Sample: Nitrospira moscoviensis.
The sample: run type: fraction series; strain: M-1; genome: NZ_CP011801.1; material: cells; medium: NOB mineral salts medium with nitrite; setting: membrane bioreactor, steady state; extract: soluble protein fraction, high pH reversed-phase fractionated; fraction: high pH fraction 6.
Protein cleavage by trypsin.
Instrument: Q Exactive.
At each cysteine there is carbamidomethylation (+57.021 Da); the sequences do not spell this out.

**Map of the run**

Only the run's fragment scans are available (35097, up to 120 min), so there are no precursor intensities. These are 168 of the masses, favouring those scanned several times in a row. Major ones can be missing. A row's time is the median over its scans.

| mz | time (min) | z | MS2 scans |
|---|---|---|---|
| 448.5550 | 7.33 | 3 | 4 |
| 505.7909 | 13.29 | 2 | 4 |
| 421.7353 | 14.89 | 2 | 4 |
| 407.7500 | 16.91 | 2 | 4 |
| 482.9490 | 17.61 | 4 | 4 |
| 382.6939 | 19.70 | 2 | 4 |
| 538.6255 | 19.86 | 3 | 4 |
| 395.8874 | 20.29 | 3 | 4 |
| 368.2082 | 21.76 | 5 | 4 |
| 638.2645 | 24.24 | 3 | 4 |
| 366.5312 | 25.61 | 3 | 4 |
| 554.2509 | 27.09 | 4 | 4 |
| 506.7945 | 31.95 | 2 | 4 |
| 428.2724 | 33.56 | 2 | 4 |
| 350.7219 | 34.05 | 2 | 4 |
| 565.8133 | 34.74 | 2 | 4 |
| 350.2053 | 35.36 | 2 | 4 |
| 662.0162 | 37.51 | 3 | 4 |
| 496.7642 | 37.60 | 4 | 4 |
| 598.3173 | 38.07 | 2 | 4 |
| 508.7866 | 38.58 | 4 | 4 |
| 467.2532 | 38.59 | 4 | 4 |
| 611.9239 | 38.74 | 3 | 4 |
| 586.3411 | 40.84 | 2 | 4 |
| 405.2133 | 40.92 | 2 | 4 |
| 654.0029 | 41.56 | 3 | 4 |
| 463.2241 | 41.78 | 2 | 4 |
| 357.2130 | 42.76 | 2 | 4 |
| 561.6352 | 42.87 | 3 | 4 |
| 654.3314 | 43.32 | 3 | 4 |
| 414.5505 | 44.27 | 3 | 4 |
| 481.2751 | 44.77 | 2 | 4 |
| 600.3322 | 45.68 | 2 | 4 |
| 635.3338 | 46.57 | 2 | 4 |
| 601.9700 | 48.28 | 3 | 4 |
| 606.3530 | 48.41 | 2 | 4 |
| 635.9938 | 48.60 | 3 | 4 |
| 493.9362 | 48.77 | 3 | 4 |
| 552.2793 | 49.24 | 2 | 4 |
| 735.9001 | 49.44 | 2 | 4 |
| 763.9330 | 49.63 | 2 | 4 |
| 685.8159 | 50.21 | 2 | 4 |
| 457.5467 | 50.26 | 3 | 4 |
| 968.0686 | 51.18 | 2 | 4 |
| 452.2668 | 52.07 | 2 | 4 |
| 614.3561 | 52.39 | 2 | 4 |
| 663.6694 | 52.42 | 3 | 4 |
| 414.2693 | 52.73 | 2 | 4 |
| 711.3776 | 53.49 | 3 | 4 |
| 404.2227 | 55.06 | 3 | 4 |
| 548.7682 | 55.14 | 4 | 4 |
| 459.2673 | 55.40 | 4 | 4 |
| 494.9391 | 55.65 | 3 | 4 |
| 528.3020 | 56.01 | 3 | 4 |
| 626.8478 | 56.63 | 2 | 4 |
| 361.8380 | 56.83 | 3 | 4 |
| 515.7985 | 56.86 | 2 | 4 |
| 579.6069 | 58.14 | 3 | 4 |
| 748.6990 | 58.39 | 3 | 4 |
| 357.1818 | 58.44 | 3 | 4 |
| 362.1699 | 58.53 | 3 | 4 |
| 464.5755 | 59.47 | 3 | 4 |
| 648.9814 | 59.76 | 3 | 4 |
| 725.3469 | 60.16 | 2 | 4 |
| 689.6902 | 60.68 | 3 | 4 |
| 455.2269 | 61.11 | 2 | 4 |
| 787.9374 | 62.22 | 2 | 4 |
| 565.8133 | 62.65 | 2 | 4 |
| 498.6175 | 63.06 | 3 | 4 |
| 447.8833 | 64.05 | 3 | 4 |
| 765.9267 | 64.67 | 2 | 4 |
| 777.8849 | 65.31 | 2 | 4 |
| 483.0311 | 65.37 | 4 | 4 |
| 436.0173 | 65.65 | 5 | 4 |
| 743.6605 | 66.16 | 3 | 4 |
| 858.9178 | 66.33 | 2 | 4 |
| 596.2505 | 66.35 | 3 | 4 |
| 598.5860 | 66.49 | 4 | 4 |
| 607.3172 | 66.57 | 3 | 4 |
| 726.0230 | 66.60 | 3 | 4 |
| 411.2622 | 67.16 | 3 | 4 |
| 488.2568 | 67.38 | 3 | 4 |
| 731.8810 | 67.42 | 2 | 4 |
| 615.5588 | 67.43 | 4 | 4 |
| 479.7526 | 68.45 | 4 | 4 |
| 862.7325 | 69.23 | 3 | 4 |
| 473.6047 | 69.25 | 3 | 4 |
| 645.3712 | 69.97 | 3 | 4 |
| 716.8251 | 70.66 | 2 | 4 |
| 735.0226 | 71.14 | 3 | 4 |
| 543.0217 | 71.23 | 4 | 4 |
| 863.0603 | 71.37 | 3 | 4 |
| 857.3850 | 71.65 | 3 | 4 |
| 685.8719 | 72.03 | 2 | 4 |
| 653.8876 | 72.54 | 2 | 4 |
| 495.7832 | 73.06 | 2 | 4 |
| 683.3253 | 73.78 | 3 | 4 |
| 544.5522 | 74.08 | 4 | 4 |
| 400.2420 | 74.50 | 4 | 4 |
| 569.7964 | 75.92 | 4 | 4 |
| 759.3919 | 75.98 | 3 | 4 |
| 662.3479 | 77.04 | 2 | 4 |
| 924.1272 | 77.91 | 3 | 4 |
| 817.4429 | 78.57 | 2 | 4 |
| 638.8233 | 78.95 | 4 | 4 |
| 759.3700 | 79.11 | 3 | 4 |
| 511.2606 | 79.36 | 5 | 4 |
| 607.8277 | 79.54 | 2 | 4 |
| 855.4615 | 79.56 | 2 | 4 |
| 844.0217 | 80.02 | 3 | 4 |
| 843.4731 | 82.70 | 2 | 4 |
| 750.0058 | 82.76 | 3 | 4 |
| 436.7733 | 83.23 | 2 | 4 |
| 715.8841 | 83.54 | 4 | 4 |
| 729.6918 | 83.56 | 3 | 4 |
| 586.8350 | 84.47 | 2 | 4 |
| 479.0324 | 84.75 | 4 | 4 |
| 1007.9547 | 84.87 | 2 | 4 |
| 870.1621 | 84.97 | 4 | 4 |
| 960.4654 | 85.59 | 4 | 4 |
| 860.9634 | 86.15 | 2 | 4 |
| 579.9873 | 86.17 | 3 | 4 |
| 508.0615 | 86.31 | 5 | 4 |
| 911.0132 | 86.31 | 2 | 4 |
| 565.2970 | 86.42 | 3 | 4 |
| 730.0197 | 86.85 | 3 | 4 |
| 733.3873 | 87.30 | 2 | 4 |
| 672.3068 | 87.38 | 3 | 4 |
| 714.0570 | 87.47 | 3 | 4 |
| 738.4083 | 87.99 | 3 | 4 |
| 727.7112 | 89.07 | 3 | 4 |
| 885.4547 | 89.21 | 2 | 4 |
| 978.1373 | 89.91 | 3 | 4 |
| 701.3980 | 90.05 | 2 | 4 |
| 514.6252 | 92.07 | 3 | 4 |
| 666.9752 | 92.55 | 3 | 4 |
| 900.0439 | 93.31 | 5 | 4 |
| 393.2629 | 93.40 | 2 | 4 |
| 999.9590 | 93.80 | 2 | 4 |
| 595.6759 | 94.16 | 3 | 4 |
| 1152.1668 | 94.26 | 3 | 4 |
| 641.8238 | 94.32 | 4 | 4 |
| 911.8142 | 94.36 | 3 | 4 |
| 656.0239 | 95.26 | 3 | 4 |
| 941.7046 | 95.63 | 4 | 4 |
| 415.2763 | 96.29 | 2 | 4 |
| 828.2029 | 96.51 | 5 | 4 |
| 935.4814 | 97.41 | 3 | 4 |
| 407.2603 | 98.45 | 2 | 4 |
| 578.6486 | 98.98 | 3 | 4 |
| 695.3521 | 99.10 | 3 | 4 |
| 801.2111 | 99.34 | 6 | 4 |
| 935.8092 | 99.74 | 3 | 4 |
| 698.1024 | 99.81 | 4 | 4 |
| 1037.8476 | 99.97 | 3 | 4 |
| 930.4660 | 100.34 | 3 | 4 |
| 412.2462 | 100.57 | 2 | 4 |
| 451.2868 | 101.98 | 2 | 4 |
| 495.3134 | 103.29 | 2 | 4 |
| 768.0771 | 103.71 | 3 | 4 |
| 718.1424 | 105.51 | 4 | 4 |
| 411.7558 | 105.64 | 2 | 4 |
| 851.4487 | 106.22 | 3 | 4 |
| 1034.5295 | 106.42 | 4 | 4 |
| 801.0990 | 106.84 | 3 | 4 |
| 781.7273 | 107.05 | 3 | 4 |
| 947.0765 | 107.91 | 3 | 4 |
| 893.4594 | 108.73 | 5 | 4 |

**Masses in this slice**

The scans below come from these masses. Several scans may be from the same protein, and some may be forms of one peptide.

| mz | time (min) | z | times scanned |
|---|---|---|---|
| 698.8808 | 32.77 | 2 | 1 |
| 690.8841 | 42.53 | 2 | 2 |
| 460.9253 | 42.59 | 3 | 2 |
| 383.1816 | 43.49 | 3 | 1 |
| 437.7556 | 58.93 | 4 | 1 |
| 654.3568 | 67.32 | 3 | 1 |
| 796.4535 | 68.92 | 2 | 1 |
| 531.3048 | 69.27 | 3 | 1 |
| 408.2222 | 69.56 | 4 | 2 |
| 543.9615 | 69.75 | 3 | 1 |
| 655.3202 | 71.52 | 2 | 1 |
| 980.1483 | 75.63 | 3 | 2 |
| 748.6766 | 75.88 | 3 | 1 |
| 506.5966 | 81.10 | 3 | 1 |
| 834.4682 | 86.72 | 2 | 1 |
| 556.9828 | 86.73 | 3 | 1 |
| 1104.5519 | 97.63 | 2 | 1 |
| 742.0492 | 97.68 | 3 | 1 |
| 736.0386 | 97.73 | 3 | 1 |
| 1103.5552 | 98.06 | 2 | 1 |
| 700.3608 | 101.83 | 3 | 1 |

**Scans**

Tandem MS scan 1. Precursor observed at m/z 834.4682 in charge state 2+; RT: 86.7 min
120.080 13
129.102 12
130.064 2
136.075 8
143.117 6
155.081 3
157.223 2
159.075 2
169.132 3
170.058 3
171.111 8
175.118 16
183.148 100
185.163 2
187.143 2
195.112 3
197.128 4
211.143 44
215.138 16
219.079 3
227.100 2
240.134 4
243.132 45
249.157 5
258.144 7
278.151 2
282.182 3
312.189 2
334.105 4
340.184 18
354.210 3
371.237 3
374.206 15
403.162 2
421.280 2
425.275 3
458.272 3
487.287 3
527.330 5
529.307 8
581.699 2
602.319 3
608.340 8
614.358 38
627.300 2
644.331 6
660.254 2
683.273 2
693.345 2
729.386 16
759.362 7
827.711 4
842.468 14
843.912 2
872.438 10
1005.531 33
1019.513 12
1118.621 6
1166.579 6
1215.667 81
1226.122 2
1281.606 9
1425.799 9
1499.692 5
Marked peaks:
- y1 +R, 175.118
- y5, 527.330
- y6 +S, 614.358
- y7 +D, 729.386
- y8 +I, 842.468
- y9 +Y, 1005.531
- y10 +I, 1118.621
- y11 +P, 1215.667
- y11++, 608.340
- y13 +PI, 1425.799
- b2 +IE, 243.132
- b3 +P, 340.184
- a2, 215.138
- a3, 312.189
- int. PI-CO, 183.148
- int. PI, 211.143
- int. EP, 227.100
- int. PLA, 282.182
- int. PIY, 374.206
- int. PIPI, 421.280
- int. IPIY, 487.287
- int. PIYID, 602.319
- Y immonium, 136.075
Ranked matches:
#1 IEPIPIYIDSPLAAR 0.99

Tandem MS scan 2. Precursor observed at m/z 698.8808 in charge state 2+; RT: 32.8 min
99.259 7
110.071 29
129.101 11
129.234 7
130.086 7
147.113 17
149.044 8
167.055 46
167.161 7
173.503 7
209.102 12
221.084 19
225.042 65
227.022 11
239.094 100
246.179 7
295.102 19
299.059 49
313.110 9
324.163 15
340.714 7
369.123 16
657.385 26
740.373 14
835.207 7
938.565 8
Marked peaks:
- y1 +K, 147.113
- y2 +V, 246.179
- y7, 657.385
- b3 +SVH, 324.163
- b7, 740.373
- y1-H2O, 129.101
- y1-NH3, 130.086
- y10-CH4SO, 938.565
- H immonium, 110.071
Ranked matches:
#1 SVHAM(ox)VVPGSGLVK 0.90

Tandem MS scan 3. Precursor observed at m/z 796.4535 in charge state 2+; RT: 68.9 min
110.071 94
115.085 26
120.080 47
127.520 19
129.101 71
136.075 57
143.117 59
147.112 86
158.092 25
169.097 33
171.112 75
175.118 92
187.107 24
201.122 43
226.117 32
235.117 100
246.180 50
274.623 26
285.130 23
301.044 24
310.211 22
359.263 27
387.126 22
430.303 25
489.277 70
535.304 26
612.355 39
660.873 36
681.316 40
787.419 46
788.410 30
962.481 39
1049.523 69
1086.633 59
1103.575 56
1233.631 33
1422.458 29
Marked peaks:
- y1 +K, 147.112
- y2 +V, 246.180
- y3 +L, 359.263
- y4 +A, 430.303
- y10, 1086.633
- y11++ +H, 612.355
- y12++ +P, 660.873
- b2 +AV, 171.112
- b10, 1049.523
- b12 +IA, 1233.631
- y1-H2O, 129.101
- y10-NH3++, 535.304
- a2, 143.117
- int. VT, 201.122
- int. PH, 235.117
- H immonium, 110.071
Ranked matches:
#1 AVTPHSDIDLIALVK 0.99

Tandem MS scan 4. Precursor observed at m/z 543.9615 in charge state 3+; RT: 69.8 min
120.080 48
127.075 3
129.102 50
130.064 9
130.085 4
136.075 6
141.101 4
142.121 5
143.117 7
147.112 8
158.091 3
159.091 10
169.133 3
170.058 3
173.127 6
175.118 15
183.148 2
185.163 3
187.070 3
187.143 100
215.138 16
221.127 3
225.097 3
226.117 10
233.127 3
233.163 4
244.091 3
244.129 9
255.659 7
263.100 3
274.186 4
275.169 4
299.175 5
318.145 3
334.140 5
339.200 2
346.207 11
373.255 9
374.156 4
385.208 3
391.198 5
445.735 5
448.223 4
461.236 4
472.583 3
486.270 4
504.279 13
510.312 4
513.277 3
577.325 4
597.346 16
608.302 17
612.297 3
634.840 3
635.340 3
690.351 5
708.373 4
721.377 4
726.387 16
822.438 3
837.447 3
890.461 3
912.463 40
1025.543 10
Marked peaks:
- y1 +R, 175.118
- y2 +V, 274.186
- y3 +V, 373.255
- y4 +H, 510.312
- y4++, 255.659
- y5 +S, 597.346
- y5++, 299.175
- y6 +E, 726.387
- y7 +W, 912.463
- y8 +I, 1025.543
- y8++, 513.277
- y9++ +K, 577.325
- y10++ +D, 634.840
- y11++ +F, 708.373
- y11+++, 472.583
- b2 +TL, 215.138
- y1-NH3, 158.091
- y7-NH3++, 448.223
- a2, 187.143
- int. SH, 225.097
- int. DK, 244.129
- int. FD, 263.100
- int. FDK, 391.198
- int. LFDK, 504.279
- F immonium, 120.080
- W immonium, 159.091
- y10++ iso1, 635.340
Ranked matches:
#1 TLFDKIWESHVVR 0.99

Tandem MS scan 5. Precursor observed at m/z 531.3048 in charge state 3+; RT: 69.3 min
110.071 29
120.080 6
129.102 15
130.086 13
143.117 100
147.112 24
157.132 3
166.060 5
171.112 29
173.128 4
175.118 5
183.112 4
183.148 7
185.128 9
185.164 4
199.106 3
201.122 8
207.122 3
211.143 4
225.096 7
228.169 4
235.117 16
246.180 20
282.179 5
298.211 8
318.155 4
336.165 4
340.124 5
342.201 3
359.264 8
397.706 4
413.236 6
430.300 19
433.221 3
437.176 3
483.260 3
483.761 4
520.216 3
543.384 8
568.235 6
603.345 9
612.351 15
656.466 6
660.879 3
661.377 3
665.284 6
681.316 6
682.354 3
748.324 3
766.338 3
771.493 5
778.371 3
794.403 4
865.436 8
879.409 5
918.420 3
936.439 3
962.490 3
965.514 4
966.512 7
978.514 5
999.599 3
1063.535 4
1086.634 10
Same neutral mass as scan 3, in a different charge state and at about the same time. The peaks in common include scan 3's b2, y1, y2, y3, y4, y10, y11++ and y12++.
Marked peaks:
- y1 +K, 147.112
- y2 +V, 246.180
- y3 +L, 359.264
- y4 +A, 430.300
- y5 +I, 543.384
- y6 +L, 656.466
- y7 +D, 771.493
- y9 +DI, 999.599
- y10 +S, 1086.634
- y11++ +H, 612.351
- y12++ +P, 660.879
- b2 +AV, 171.112
- b9, 936.439
- y1-H2O, 129.102
- y1-NH3, 130.086
- y2-H2O, 228.169
- y11-H2O++, 603.345
- b9-H2O, 918.420
- a2, 143.117
- int. IA-CO, 157.132
- int. VT-CO, 173.128
- int. VT-H2O, 183.112
- int. IA, 185.128
- int. TP, 199.106
- int. VT, 201.122
- int. PH-CO, 207.122
- int. HS, 225.096
- int. PH, 235.117
- int. LIA, 298.211
- int. TPH-H2O, 318.155
- int. TPH, 336.165
- int. HSD, 340.124
- int. IDL, 342.201
- int. DLIA, 413.236
- int. PHSD, 437.176
- int. PHSDID, 665.284
- H immonium, 110.071
- y12++ iso1, 661.377
Ranked matches:
#1 AVTPHSDIDLIALVK 0.99

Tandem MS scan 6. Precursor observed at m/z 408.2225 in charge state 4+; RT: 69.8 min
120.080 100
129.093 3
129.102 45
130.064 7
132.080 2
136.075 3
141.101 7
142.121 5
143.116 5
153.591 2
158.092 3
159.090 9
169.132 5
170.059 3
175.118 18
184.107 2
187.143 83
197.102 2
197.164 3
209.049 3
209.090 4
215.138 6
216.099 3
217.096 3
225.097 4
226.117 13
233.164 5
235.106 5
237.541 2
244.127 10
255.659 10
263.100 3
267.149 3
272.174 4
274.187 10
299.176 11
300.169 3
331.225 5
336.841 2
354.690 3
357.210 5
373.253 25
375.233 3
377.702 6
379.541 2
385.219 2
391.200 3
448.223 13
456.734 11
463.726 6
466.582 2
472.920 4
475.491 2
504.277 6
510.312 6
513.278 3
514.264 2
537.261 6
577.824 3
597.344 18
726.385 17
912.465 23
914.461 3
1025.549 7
Same neutral mass as scan 4, in a different charge state and at about the same time. The peaks in common include that scan's y4, y4++, y5, y5++, y6, y7, y8 and y8++.
Marked peaks:
- y1 +R, 175.118
- y2 +V, 274.187
- y3 +V, 373.253
- y4 +H, 510.312
- y4++, 255.659
- y5 +S, 597.344
- y5++, 299.176
- y6 +E, 726.385
- y7 +W, 912.465
- y7++, 456.734
- y8 +I, 1025.549
- y8++, 513.278
- y9+++ +K, 385.219
- b2 +TL, 215.138
- y1-NH3, 158.092
- y6-H2O++, 354.690
- y7-NH3++, 448.223
- y8-H2O++, 504.277
- a2, 187.143
- int. SH-CO, 197.102
- int. SH, 225.097
- int. FD-CO, 235.106
- int. DK, 244.127
- int. FD, 263.100
- int. IW-CO, 272.174
- int. IW, 300.169
- int. DKI, 357.210
- F immonium, 120.080
- W immonium, 159.090
Ranked matches:
#1 TLFDKIWESHVVR 0.99

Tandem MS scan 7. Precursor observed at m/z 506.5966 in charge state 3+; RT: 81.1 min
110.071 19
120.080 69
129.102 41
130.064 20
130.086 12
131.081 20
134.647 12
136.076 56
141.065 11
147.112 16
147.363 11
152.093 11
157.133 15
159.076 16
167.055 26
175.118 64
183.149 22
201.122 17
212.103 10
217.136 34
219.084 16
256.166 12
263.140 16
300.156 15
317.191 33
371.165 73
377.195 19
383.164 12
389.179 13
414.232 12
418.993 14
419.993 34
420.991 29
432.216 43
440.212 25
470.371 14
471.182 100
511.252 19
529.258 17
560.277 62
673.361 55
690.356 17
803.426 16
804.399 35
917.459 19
Marked peaks:
- y1 +R, 175.118
- y3 +AA, 317.191
- y4 +D, 432.216
- y5 +Q, 560.277
- y6 +L, 673.361
- y7 +M, 804.399
- b2 +AS, 159.076
- b6, 529.258
- b2-H2O, 141.065
- b3-H2O, 212.103
- b5-H2O, 440.212
- b6-H2O, 511.252
- a2, 131.081
- int. LAA, 256.166
- int. ADL, 300.156
Ranked matches:
#1 ASADLAAIMLQDAAR isolated at M+1 0.99

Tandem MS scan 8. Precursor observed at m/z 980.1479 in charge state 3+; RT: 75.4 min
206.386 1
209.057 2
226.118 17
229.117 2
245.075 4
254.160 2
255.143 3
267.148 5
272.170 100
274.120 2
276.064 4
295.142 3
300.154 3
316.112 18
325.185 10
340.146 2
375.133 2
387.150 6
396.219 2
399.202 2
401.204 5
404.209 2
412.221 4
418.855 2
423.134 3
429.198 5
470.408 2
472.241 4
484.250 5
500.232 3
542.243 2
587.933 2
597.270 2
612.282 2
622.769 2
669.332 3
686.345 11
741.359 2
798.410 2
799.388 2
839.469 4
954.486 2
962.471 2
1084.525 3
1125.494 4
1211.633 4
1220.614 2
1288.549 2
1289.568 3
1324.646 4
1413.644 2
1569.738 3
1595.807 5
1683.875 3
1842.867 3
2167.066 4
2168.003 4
Marked peaks:
- y2 +PR, 272.170
- y4 +PD, 484.250
- y7 +QKV, 839.469
- y11, 1211.633
- y15, 1595.807
- y15++, 798.410
- b3 +AED, 316.112
- b4 +I, 429.198
- b5 +A, 500.232
- y2-H2O, 254.160
- y2-NH3, 255.143
- a4, 401.204
- a5, 472.241
- int. PQ, 226.118
- int. DI, 229.117
- int. ED, 245.075
- int. SW, 274.120
- int. DIA, 300.154
- int. PQV, 325.185
- int. APQV, 396.219
Ranked matches:
#1 AEDIAPQVSWGTSPGMVTGVDQKVPDPR isolated at M+1 0.90

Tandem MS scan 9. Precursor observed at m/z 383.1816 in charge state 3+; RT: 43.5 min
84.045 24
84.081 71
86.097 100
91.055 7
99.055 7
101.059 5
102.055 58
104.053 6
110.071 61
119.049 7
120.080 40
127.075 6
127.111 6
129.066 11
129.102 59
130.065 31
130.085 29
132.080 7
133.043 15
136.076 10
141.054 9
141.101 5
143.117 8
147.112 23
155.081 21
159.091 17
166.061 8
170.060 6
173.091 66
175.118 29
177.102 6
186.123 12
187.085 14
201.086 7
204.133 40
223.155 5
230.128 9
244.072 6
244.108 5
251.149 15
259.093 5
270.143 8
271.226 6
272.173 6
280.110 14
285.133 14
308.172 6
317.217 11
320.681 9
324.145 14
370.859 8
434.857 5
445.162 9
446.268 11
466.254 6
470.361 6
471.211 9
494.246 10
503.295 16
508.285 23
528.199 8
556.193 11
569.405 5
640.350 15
Marked peaks:
- y1 +K, 147.112
- y2 +G, 204.133
- y3 +L, 317.217
- y4 +W, 503.295
- y5 +H, 640.350
- y5++, 320.681
- b2 +AE, 201.086
- y1-H2O, 129.102
- y1-NH3, 130.085
- y2-H2O, 186.123
- a2, 173.091
- int. CFH, 445.162
- int. FHW, 471.211
- int. HWLG, 494.246
- E-H2O immonium, 84.045
- K-NH3 immonium, 84.081
- L/I immonium, 86.097
- E immonium, 102.055
- H immonium, 110.071
- F immonium, 120.080
- C(cam) immonium, 133.043
- W immonium, 159.091
Ranked matches:
#1 AECFHWLGK 0.99

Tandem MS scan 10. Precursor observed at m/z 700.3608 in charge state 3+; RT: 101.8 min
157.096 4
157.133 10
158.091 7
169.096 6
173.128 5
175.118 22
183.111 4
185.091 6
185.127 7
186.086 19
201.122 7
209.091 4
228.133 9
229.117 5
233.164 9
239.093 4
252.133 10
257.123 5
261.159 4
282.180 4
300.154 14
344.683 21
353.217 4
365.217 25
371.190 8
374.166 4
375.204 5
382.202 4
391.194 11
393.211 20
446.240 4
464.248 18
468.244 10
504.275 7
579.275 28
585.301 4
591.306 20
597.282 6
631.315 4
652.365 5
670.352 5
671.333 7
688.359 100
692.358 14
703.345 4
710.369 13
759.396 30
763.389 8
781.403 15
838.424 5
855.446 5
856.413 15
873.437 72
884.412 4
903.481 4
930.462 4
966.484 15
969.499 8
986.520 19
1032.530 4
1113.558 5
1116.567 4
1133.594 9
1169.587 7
Marked peaks:
- y1 +R, 175.118
- y3 +SE, 391.194
- y4 +L, 504.275
- y5 +S, 591.306
- y6 +P, 688.359
- y6++, 344.683
- y7 +A, 759.396
- y8 +N, 873.437
- y9 +L, 986.520
- y10 +F, 1133.594
- b6, 597.282
- b7 +L, 710.369
- b8 +A, 781.403
- b9 +G, 838.424
- b10 +Q, 966.484
- b11 +F, 1113.558
- y1-NH3, 158.091
- y3-NH3, 374.166
- y6-H2O, 670.352
- y6-NH3, 671.333
- y8-NH3, 856.413
- y9-NH3, 969.499
- y10-NH3, 1116.567
- b2-H2O, 209.091
- b4-H2O, 393.211
- b5-H2O, 464.248
- b6-H2O, 579.275
- b7-H2O, 692.358
- b8-H2O, 763.389
- int. PS-CO, 157.096
- int. AL-CO, 157.133
- int. PA, 169.096
- int. SL-CO, 173.128
- int. SL-H2O, 183.111
- int. PS, 185.091
- int. AL, 185.127
- int. GQ, 186.086
- int. SL, 201.122
- int. LN, 228.133
- int. DL, 229.117
- int. FL-CO, 233.164
- int. AGQ, 257.123
- int. FL, 261.159
- int. PAL, 282.180
- int. LAD, 300.154
- int. PALA, 353.217
- int. ALAD, 371.190
- int. GQFL, 446.240
- int. PALAD, 468.244
Ranked matches:
#1 EPALADLAGQFLNAPSLSER 0.99

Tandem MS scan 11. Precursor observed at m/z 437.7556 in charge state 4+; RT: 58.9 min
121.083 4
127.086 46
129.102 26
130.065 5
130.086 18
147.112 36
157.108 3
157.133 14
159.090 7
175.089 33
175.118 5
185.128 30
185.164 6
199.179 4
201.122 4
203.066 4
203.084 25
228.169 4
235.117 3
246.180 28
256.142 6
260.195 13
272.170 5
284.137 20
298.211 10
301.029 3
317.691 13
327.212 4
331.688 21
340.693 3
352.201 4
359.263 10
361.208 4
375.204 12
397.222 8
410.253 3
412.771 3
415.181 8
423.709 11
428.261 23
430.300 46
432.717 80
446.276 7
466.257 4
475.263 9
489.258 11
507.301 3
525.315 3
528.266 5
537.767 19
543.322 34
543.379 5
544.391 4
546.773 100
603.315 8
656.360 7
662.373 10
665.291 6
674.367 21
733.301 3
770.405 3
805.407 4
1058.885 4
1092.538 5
Against scan 5, the neutral mass is about 156.10 Da heavier. The peaks in common include that scan's y1, y2, y3, y4 and y5. Shifted by that mass: scan 5's b2 to 327.212 (b3 here), b9 to 1092.538 (b10 here).
Marked peaks:
- y1 +K, 147.112
- y2 +V, 246.180
- y3 +L, 359.263
- y4 +A, 430.300
- y5 +I, 543.379
- b3 +RAV, 327.212
- b4 +T, 428.261
- b5 +P, 525.315
- b6 +H, 662.373
- b6++, 331.688
- b7++ +S, 375.204
- b8++ +D, 432.717
- b9++ +I, 489.258
- b10 +D, 1092.538
- b10++, 546.773
- b11++ +L, 603.315
- y1-H2O, 129.102
- y1-NH3, 130.086
- y2-H2O, 228.169
- b4-H2O, 410.253
- b5-H2O, 507.301
- b8-H2O++, 423.709
- b10-H2O++, 537.767
- int. IA-CO, 157.133
- int. IA, 185.128
- int. VT, 201.122
- int. SD, 203.066
- int. PH, 235.117
- int. LIA, 298.211
Ranked matches:
#1 RAVTPHSDIDLIALVK 0.99

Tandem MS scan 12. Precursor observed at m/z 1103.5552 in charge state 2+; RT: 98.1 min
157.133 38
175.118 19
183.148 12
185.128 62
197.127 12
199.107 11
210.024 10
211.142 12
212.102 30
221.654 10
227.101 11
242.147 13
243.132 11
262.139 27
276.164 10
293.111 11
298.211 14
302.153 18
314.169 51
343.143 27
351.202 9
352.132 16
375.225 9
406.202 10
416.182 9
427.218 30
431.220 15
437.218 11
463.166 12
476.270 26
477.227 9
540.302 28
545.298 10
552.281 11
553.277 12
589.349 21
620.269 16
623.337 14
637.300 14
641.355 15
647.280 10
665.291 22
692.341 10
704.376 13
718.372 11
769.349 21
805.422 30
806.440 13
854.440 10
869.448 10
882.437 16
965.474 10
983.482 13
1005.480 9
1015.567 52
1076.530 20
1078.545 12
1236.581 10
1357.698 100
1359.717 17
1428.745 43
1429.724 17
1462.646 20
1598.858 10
Marked peaks:
- y2 +DK, 262.139
- y3 +I, 375.225
- y4 +T, 476.270
- y5 +I, 589.349
- y6 +D, 704.376
- y7 +T, 805.422
- y9 +PI, 1015.567
- y12 +PNM, 1357.698
- y13 +A, 1428.745
- y15 +GL, 1598.858
- b2 +AL, 185.128
- b3 +E, 314.169
- b4 +Y, 477.227
- b6 +MG, 665.291
- b6-H2O, 647.280
- a2, 157.133
- a6, 637.300
- int. PI-CO, 183.148
- int. PI, 211.142
- int. PN, 212.102
- int. GLA, 242.147
- int. LE, 243.132
- int. EY, 293.111
- int. MGL, 302.153
- int. PNM, 343.143
- int. YMG, 352.132
- int. PITD, 427.218
- int. PITDI, 540.302
- int. PNMPI, 553.277
Ranked matches:
#1 ALEYMGLAPNMPITDITIDK 0.99

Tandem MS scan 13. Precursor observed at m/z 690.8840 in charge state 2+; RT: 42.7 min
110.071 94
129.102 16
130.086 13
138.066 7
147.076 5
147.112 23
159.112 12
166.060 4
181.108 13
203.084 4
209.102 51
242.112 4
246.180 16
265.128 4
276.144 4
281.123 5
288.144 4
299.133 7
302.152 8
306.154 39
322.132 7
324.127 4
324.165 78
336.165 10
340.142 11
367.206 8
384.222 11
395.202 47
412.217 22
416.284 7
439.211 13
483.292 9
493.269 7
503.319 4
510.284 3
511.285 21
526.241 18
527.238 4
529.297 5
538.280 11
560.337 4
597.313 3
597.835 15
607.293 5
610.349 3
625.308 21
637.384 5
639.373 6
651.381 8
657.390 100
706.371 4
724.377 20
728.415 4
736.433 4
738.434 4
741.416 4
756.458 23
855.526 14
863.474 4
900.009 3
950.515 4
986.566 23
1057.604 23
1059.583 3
Against scan 2, the neutral mass is about 15.99 Da lighter. Shared peaks include that scan's b3, y1, y2 and y7. Shifted by that mass: that scan's b7 to 724.377.
Marked peaks:
- y1 +K, 147.112
- y2 +V, 246.180
- y4 +GL, 416.284
- y5 +S, 503.319
- y6 +G, 560.337
- y7 +P, 657.390
- y8 +V, 756.458
- y9 +V, 855.526
- y10 +M, 986.566
- y11 +A, 1057.604
- y12++ +H, 597.835
- b3 +SVH, 324.165
- b4 +A, 395.202
- b5 +M, 526.241
- b6 +V, 625.308
- b7 +V, 724.377
- y1-H2O, 129.102
- y1-NH3, 130.086
- y7-H2O, 639.373
- b3-H2O, 306.154
- b6-H2O, 607.293
- b7-H2O, 706.371
- a2, 159.112
- a4, 367.206
- a6, 597.313
- int. HA-CO, 181.108
- int. AM, 203.084
- int. HA, 209.102
- int. PGS, 242.112
- int. PGSG, 299.133
- int. AMV, 302.152
- int. HAM, 340.142
- int. PGSGL, 412.217
- int. VHAM, 439.211
- int. PGSGLV, 511.285
- H immonium, 110.071
Ranked matches:
#1 SVHAMVVPGSGLVK 0.99

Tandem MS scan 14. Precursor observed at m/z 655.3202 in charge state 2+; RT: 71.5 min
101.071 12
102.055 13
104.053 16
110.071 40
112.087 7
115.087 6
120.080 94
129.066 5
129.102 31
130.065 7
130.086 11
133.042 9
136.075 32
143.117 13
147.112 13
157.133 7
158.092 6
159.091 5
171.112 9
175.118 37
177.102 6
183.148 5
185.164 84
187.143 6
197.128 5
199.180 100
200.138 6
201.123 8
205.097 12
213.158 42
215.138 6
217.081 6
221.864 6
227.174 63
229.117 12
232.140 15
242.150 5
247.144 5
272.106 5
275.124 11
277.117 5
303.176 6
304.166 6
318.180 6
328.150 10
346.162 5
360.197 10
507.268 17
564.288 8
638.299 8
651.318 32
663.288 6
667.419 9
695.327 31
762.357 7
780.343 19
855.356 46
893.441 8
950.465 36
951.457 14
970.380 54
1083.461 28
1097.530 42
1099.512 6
Marked peaks:
- y1 +R, 175.118
- y2 +G, 232.140
- y3 +Q, 360.197
- y4 +F, 507.268
- y5 +M, 638.299
- y6 +G, 695.327
- y7 +C, 855.356
- y8 +D, 970.380
- y9 +L, 1083.461
- b2 +LL, 227.174
- y1-NH3, 158.092
- a2, 199.180
- int. LD-CO, 201.123
- int. LD, 229.117
- Q immonium, 101.071
- M immonium, 104.053
- R-NH3 immonium, 112.087
- F immonium, 120.080
- C(cam) immonium, 133.042
Ranked matches:
#1 LLLDCGMFQGR 0.99
Probably mixed in: IVFGLESFNQR (2+), giving b2 213.158, y2 303.176, y4 564.288, y5 651.318, y7 893.441, y8 950.465, y9 1097.530

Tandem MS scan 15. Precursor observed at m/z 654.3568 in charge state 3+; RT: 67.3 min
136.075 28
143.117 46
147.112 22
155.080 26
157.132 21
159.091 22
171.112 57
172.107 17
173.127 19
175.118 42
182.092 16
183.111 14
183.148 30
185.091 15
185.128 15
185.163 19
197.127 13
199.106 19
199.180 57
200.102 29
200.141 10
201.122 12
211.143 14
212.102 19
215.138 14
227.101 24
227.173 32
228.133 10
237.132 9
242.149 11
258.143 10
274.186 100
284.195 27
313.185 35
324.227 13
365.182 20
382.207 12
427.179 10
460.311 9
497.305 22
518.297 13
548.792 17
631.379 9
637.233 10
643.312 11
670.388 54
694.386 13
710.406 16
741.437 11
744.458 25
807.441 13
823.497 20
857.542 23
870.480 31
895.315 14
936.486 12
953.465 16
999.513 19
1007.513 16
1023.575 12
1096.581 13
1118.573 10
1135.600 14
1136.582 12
Marked peaks:
- y1 +R, 175.118
- y2 +V, 274.186
- y6, 670.388
- y7 +H, 807.441
- y8 +E, 936.486
- y9 +A, 1007.513
- b2 +QA, 200.102
- b3 +L, 313.185
- b2-H2O, 182.092
- b4-H2O, 382.207
- b8-H2O, 694.386
- b12-NH3, 1136.582
- a2, 172.107
- int. LGA, 242.149
- int. SLG, 258.143
Ranked matches:
#1 QALSLGAAIQAEHPALDVR isolated at M+1 0.99

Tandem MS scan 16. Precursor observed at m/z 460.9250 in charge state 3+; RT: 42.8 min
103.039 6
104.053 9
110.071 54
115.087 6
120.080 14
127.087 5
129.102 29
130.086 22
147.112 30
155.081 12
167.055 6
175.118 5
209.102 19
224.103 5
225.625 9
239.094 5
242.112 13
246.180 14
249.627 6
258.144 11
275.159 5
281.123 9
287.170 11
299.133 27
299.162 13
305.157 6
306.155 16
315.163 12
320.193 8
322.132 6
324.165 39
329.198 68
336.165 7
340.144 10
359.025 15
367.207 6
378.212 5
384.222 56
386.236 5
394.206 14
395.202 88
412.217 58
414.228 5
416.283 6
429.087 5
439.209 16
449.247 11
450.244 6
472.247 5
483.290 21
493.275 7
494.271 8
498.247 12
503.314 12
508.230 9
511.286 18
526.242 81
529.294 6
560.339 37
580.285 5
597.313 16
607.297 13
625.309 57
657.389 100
The same neutral mass as scan 13, in a different charge state and at about the same time. Recurring here: scan 13's b5, b6, y1, y2, y4, y5, y6 and y7.
Marked peaks:
- y1 +K, 147.112
- y2 +V, 246.180
- y4 +GL, 416.283
- y5 +S, 503.314
- y6 +G, 560.339
- y7 +P, 657.389
- y7++, 329.198
- b3 +SVH, 324.165
- b4 +A, 395.202
- b5 +M, 526.242
- b6 +V, 625.309
- y1-H2O, 129.102
- y1-NH3, 130.086
- y7-H2O++, 320.193
- b3-H2O, 306.155
- b5-H2O, 508.230
- b6-H2O, 607.297
- a4, 367.207
- a5, 498.247
- a6, 597.313
- int. PG-CO, 127.087
- int. PG, 155.081
- int. HA, 209.102
- int. PGS-H2O, 224.103
- int. PGS, 242.112
- int. SGL, 258.144
- int. PGSG, 299.133
- int. GSGL, 315.163
- int. HAM, 340.144
- int. PGSGL, 412.217
- int. VHAM, 439.209
- int. PGSGLV, 511.286
- M immonium, 104.053
- H immonium, 110.071
Ranked matches:
#1 SVHAMVVPGSGLVK 0.99

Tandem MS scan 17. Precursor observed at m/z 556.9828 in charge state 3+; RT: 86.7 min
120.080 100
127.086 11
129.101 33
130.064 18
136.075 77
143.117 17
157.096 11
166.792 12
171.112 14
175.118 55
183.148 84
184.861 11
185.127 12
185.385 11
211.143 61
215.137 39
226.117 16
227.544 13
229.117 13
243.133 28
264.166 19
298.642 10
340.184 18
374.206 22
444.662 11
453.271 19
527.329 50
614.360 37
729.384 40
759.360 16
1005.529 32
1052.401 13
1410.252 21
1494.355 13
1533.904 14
Marked peaks:
- y1 +R, 175.118
- y5, 527.329
- y5++, 264.166
- y6 +S, 614.360
- y7 +D, 729.384
- y9 +YI, 1005.529
- b2 +IE, 243.133
- b3 +P, 340.184
- b4 +I, 453.271
- a2, 215.137
- int. PI-CO, 183.148
- int. LA, 185.127
- int. PI, 211.143
- int. ID, 229.117
- int. PIY, 374.206
- Y immonium, 136.075
Ranked matches:
#1 IEPIPIYIDSPLAAR isolated at M+1 0.99

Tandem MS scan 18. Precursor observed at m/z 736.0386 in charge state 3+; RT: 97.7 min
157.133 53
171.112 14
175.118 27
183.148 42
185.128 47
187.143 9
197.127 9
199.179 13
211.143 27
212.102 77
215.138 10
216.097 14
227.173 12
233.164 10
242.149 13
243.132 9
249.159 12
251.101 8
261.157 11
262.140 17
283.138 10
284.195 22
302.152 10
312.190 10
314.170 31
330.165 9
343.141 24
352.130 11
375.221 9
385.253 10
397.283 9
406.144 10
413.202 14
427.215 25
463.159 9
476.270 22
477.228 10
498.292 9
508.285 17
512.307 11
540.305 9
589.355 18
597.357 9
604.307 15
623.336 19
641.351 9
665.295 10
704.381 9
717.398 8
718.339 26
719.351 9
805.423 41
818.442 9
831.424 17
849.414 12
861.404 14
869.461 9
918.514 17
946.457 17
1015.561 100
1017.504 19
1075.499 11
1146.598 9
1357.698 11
Same neutral mass as scan 12, in a different charge state and at about the same time. Recurring here: scan 12's y2, y3, y4, y5, y6, y7, y9 and y12.
Marked peaks:
- y2 +DK, 262.140
- y3 +I, 375.221
- y4 +T, 476.270
- y5 +I, 589.355
- y6 +D, 704.381
- y7 +T, 805.423
- y8 +I, 918.514
- y9 +P, 1015.561
- y9++, 508.285
- y10 +M, 1146.598
- y12 +PN, 1357.698
- b2 +AL, 185.128
- b3 +E, 314.170
- b4 +Y, 477.228
- b6 +MG, 665.295
- b8 +LA, 849.414
- b9 +P, 946.457
- a2, 157.133
- int. GLA, 242.149
- int. APN, 283.138
- int. MGL, 302.152
- int. PIT, 312.190
- int. ITD, 330.165
- int. PNM, 343.141
- int. YMG, 352.130
- int. PITD, 427.215
- int. PITDI, 540.305
- int. PITDIT, 641.351
Ranked matches:
#1 ALEYMGLAPNMPITDITIDK 0.99

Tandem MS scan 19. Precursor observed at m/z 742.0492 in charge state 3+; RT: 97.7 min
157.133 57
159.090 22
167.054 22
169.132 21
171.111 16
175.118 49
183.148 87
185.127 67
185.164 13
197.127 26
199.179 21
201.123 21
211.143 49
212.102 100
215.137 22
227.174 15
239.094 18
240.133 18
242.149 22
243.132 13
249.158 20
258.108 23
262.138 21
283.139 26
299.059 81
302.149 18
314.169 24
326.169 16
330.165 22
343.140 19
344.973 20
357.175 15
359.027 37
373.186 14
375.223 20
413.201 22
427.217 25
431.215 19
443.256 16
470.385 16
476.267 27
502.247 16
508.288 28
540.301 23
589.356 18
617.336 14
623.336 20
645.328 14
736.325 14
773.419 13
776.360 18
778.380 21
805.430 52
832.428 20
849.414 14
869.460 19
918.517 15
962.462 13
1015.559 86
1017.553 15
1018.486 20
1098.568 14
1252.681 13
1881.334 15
Marked peaks:
- y2 +DK, 262.138
- y3 +I, 375.223
- y4 +T, 476.267
- y5 +I, 589.356
- y7 +TD, 805.430
- y8 +I, 918.517
- y9 +P, 1015.559
- y9++, 508.288
- b2 +AL, 185.127
- b3 +E, 314.169
- b7, 778.380
- b8 +A, 849.414
- a2, 157.133
- int. GLA, 242.149
- int. APN, 283.139
- int. ITD, 330.165
- int. PITD, 427.217
- int. TDIT, 431.215
- int. PITDI, 540.301
Ranked matches:
#1 ALEYMGLAPNM(ox)PITDITIDK isolated at M+2 0.85

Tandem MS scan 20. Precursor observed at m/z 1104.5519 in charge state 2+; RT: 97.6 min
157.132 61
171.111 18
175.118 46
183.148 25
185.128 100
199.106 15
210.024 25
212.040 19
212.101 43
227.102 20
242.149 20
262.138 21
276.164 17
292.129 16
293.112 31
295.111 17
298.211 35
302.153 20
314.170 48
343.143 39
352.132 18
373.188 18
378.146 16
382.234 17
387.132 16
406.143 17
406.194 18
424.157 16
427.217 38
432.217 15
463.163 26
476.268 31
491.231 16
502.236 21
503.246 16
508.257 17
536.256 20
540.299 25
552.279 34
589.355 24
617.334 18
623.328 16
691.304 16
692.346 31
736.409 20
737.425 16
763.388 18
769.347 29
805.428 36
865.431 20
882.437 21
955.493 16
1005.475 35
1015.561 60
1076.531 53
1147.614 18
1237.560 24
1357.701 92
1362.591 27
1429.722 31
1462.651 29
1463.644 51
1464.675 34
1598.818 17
Marked peaks:
- y2 +DK, 262.138
- y4 +TI, 476.268
- y5 +I, 589.355
- y7 +TD, 805.428
- y9 +PI, 1015.561
- y12 +PNM, 1357.701
- y15 +GLA, 1598.818
- y16++ +M, 865.431
- b2 +AL, 185.128
- b3 +E, 314.170
- a2, 157.132
- int. GLA, 242.149
- int. MGL, 302.153
- int. PNM, 343.143
- int. YMG, 352.132
- int. MGLA, 373.188
- int. LEY, 406.194
- int. PITD, 427.217
- int. PITDI, 540.299
Ranked matches:
#1 ALEYMGLAPNMPITDITIDK isolated at M+2 0.85

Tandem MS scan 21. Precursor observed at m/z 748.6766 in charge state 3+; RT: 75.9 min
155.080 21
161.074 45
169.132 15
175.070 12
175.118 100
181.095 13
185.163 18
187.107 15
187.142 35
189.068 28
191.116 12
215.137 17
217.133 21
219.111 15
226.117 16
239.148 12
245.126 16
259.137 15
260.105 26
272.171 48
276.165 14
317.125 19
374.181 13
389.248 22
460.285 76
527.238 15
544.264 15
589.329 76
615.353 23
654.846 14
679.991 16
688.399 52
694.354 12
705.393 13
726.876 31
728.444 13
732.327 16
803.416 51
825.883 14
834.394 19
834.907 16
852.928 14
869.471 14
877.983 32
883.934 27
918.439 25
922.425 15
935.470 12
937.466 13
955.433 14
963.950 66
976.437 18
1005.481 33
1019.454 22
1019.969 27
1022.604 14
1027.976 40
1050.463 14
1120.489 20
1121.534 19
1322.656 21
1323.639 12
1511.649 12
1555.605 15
Marked peaks:
- y1 +R, 175.118
- y2 +T, 276.165
- y3 +I, 389.248
- y4 +A, 460.285
- y5 +E, 589.329
- y6 +V, 688.399
- y7 +D, 803.416
- y8 +D, 918.439
- y9 +S, 1005.481
- y10 +D, 1120.489
- y14++, 834.394
- y15++ +V, 883.934
- y16++ +C, 963.950
- y17++ +Q, 1027.976
- b2 +GM, 189.068
- b3 +Q, 317.125
- b6 +CVR, 732.327
- b8 +PF, 976.437
- b13, 1555.605
- y2-NH3, 259.137
- y14-NH3++, 825.883
- y16-NH3++, 955.433
- y17-NH3++, 1019.454
- a2, 161.074
- int. IT-CO, 187.142
- int. IT, 215.137
- int. PF-CO, 217.133
- int. PF, 245.126
- int. MQ, 260.105
- int. QCVR, 544.264
Ranked matches:
#1 GMQCVRPFFDSDDVEAITR isolated at M+1 0.99

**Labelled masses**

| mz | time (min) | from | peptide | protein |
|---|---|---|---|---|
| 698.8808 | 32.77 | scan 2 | SVHAM(ox)VVPGSGLVK | leuC |
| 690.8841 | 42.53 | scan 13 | SVHAMVVPGSGLVK | leuC |
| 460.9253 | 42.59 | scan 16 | SVHAMVVPGSGLVK | leuC |
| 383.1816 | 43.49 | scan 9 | AECFHWLGK | Polymerase nucleotidyl transferase domain-containing protein (A0A0K2GAX1) |
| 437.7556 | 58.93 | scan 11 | RAVTPHSDIDLIALVK | Polymerase nucleotidyl transferase domain-containing protein (A0A0K2GAX1) |
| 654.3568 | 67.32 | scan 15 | QALSLGAAIQAEHPALDVR isolated at M+1 | Putative RNA-metabolising metallo-beta-lactamase (A0A0K2G6T0) |
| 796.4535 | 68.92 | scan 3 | AVTPHSDIDLIALVK | Polymerase nucleotidyl transferase domain-containing protein (A0A0K2GAX1) |
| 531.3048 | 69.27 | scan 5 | AVTPHSDIDLIALVK | Polymerase nucleotidyl transferase domain-containing protein (A0A0K2GAX1) |
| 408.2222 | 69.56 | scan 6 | TLFDKIWESHVVR | leuC |
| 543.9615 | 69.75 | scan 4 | TLFDKIWESHVVR | leuC |
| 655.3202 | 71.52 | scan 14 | LLLDCGMFQGR | Putative RNA-metabolising metallo-beta-lactamase (A0A0K2G6T0) |
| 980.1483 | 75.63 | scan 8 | AEDIAPQVSWGTSPGMVTGVDQKVPDPR isolated at M+1 | leuC |
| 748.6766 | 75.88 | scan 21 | GMQCVRPFFDSDDVEAITR isolated at M+1 | Putative RNA-metabolising metallo-beta-lactamase (A0A0K2G6T0) |
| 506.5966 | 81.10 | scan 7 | ASADLAAIMLQDAAR isolated at M+1 | Putative RNA-metabolising metallo-beta-lactamase (A0A0K2G6T0) |
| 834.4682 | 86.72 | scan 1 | IEPIPIYIDSPLAAR | Putative RNA-metabolising metallo-beta-lactamase (A0A0K2G6T0) |
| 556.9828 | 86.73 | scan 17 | IEPIPIYIDSPLAAR isolated at M+1 | Putative RNA-metabolising metallo-beta-lactamase (A0A0K2G6T0) |
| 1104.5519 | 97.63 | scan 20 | ALEYMGLAPNMPITDITIDK isolated at M+2 | leuC |
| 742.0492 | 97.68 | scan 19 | ALEYMGLAPNM(ox)PITDITIDK isolated at M+2 | leuC |
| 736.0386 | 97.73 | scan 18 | ALEYMGLAPNMPITDITIDK | leuC |
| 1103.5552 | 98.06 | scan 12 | ALEYMGLAPNMPITDITIDK | leuC |
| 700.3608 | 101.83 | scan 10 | EPALADLAGQFLNAPSLSER | Polymerase nucleotidyl transferase domain-containing protein (A0A0K2GAX1) |

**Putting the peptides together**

- Scans 1, 7, 14, 15, 17 and 21: 5 peptides of Putative RNA-metabolising metallo-beta-lactamase (NITMOv2_0242, A0A0K2G6T0). These scans cover residues 26-36, 87-101, 118-136, 270-284 and 437-455 of its 465 residues.
- Scans 2, 4, 6, 8, 12, 13, 16, 18, 19 and 20: 4 peptides of 3-isopropylmalate dehydratase large subunit (leuC, A0A0K2GK01). These scans cover residues 5-17, 282-309, 323-342 and 371-384 of its 467 residues.
- Scans 3, 5, 9, 10 and 11: 4 peptides of Polymerase nucleotidyl transferase domain-containing protein (NITMOv2_1696, A0A0K2GAX1). These scans cover residues 67-82, 163-171 and 219-238 of its 260 residues.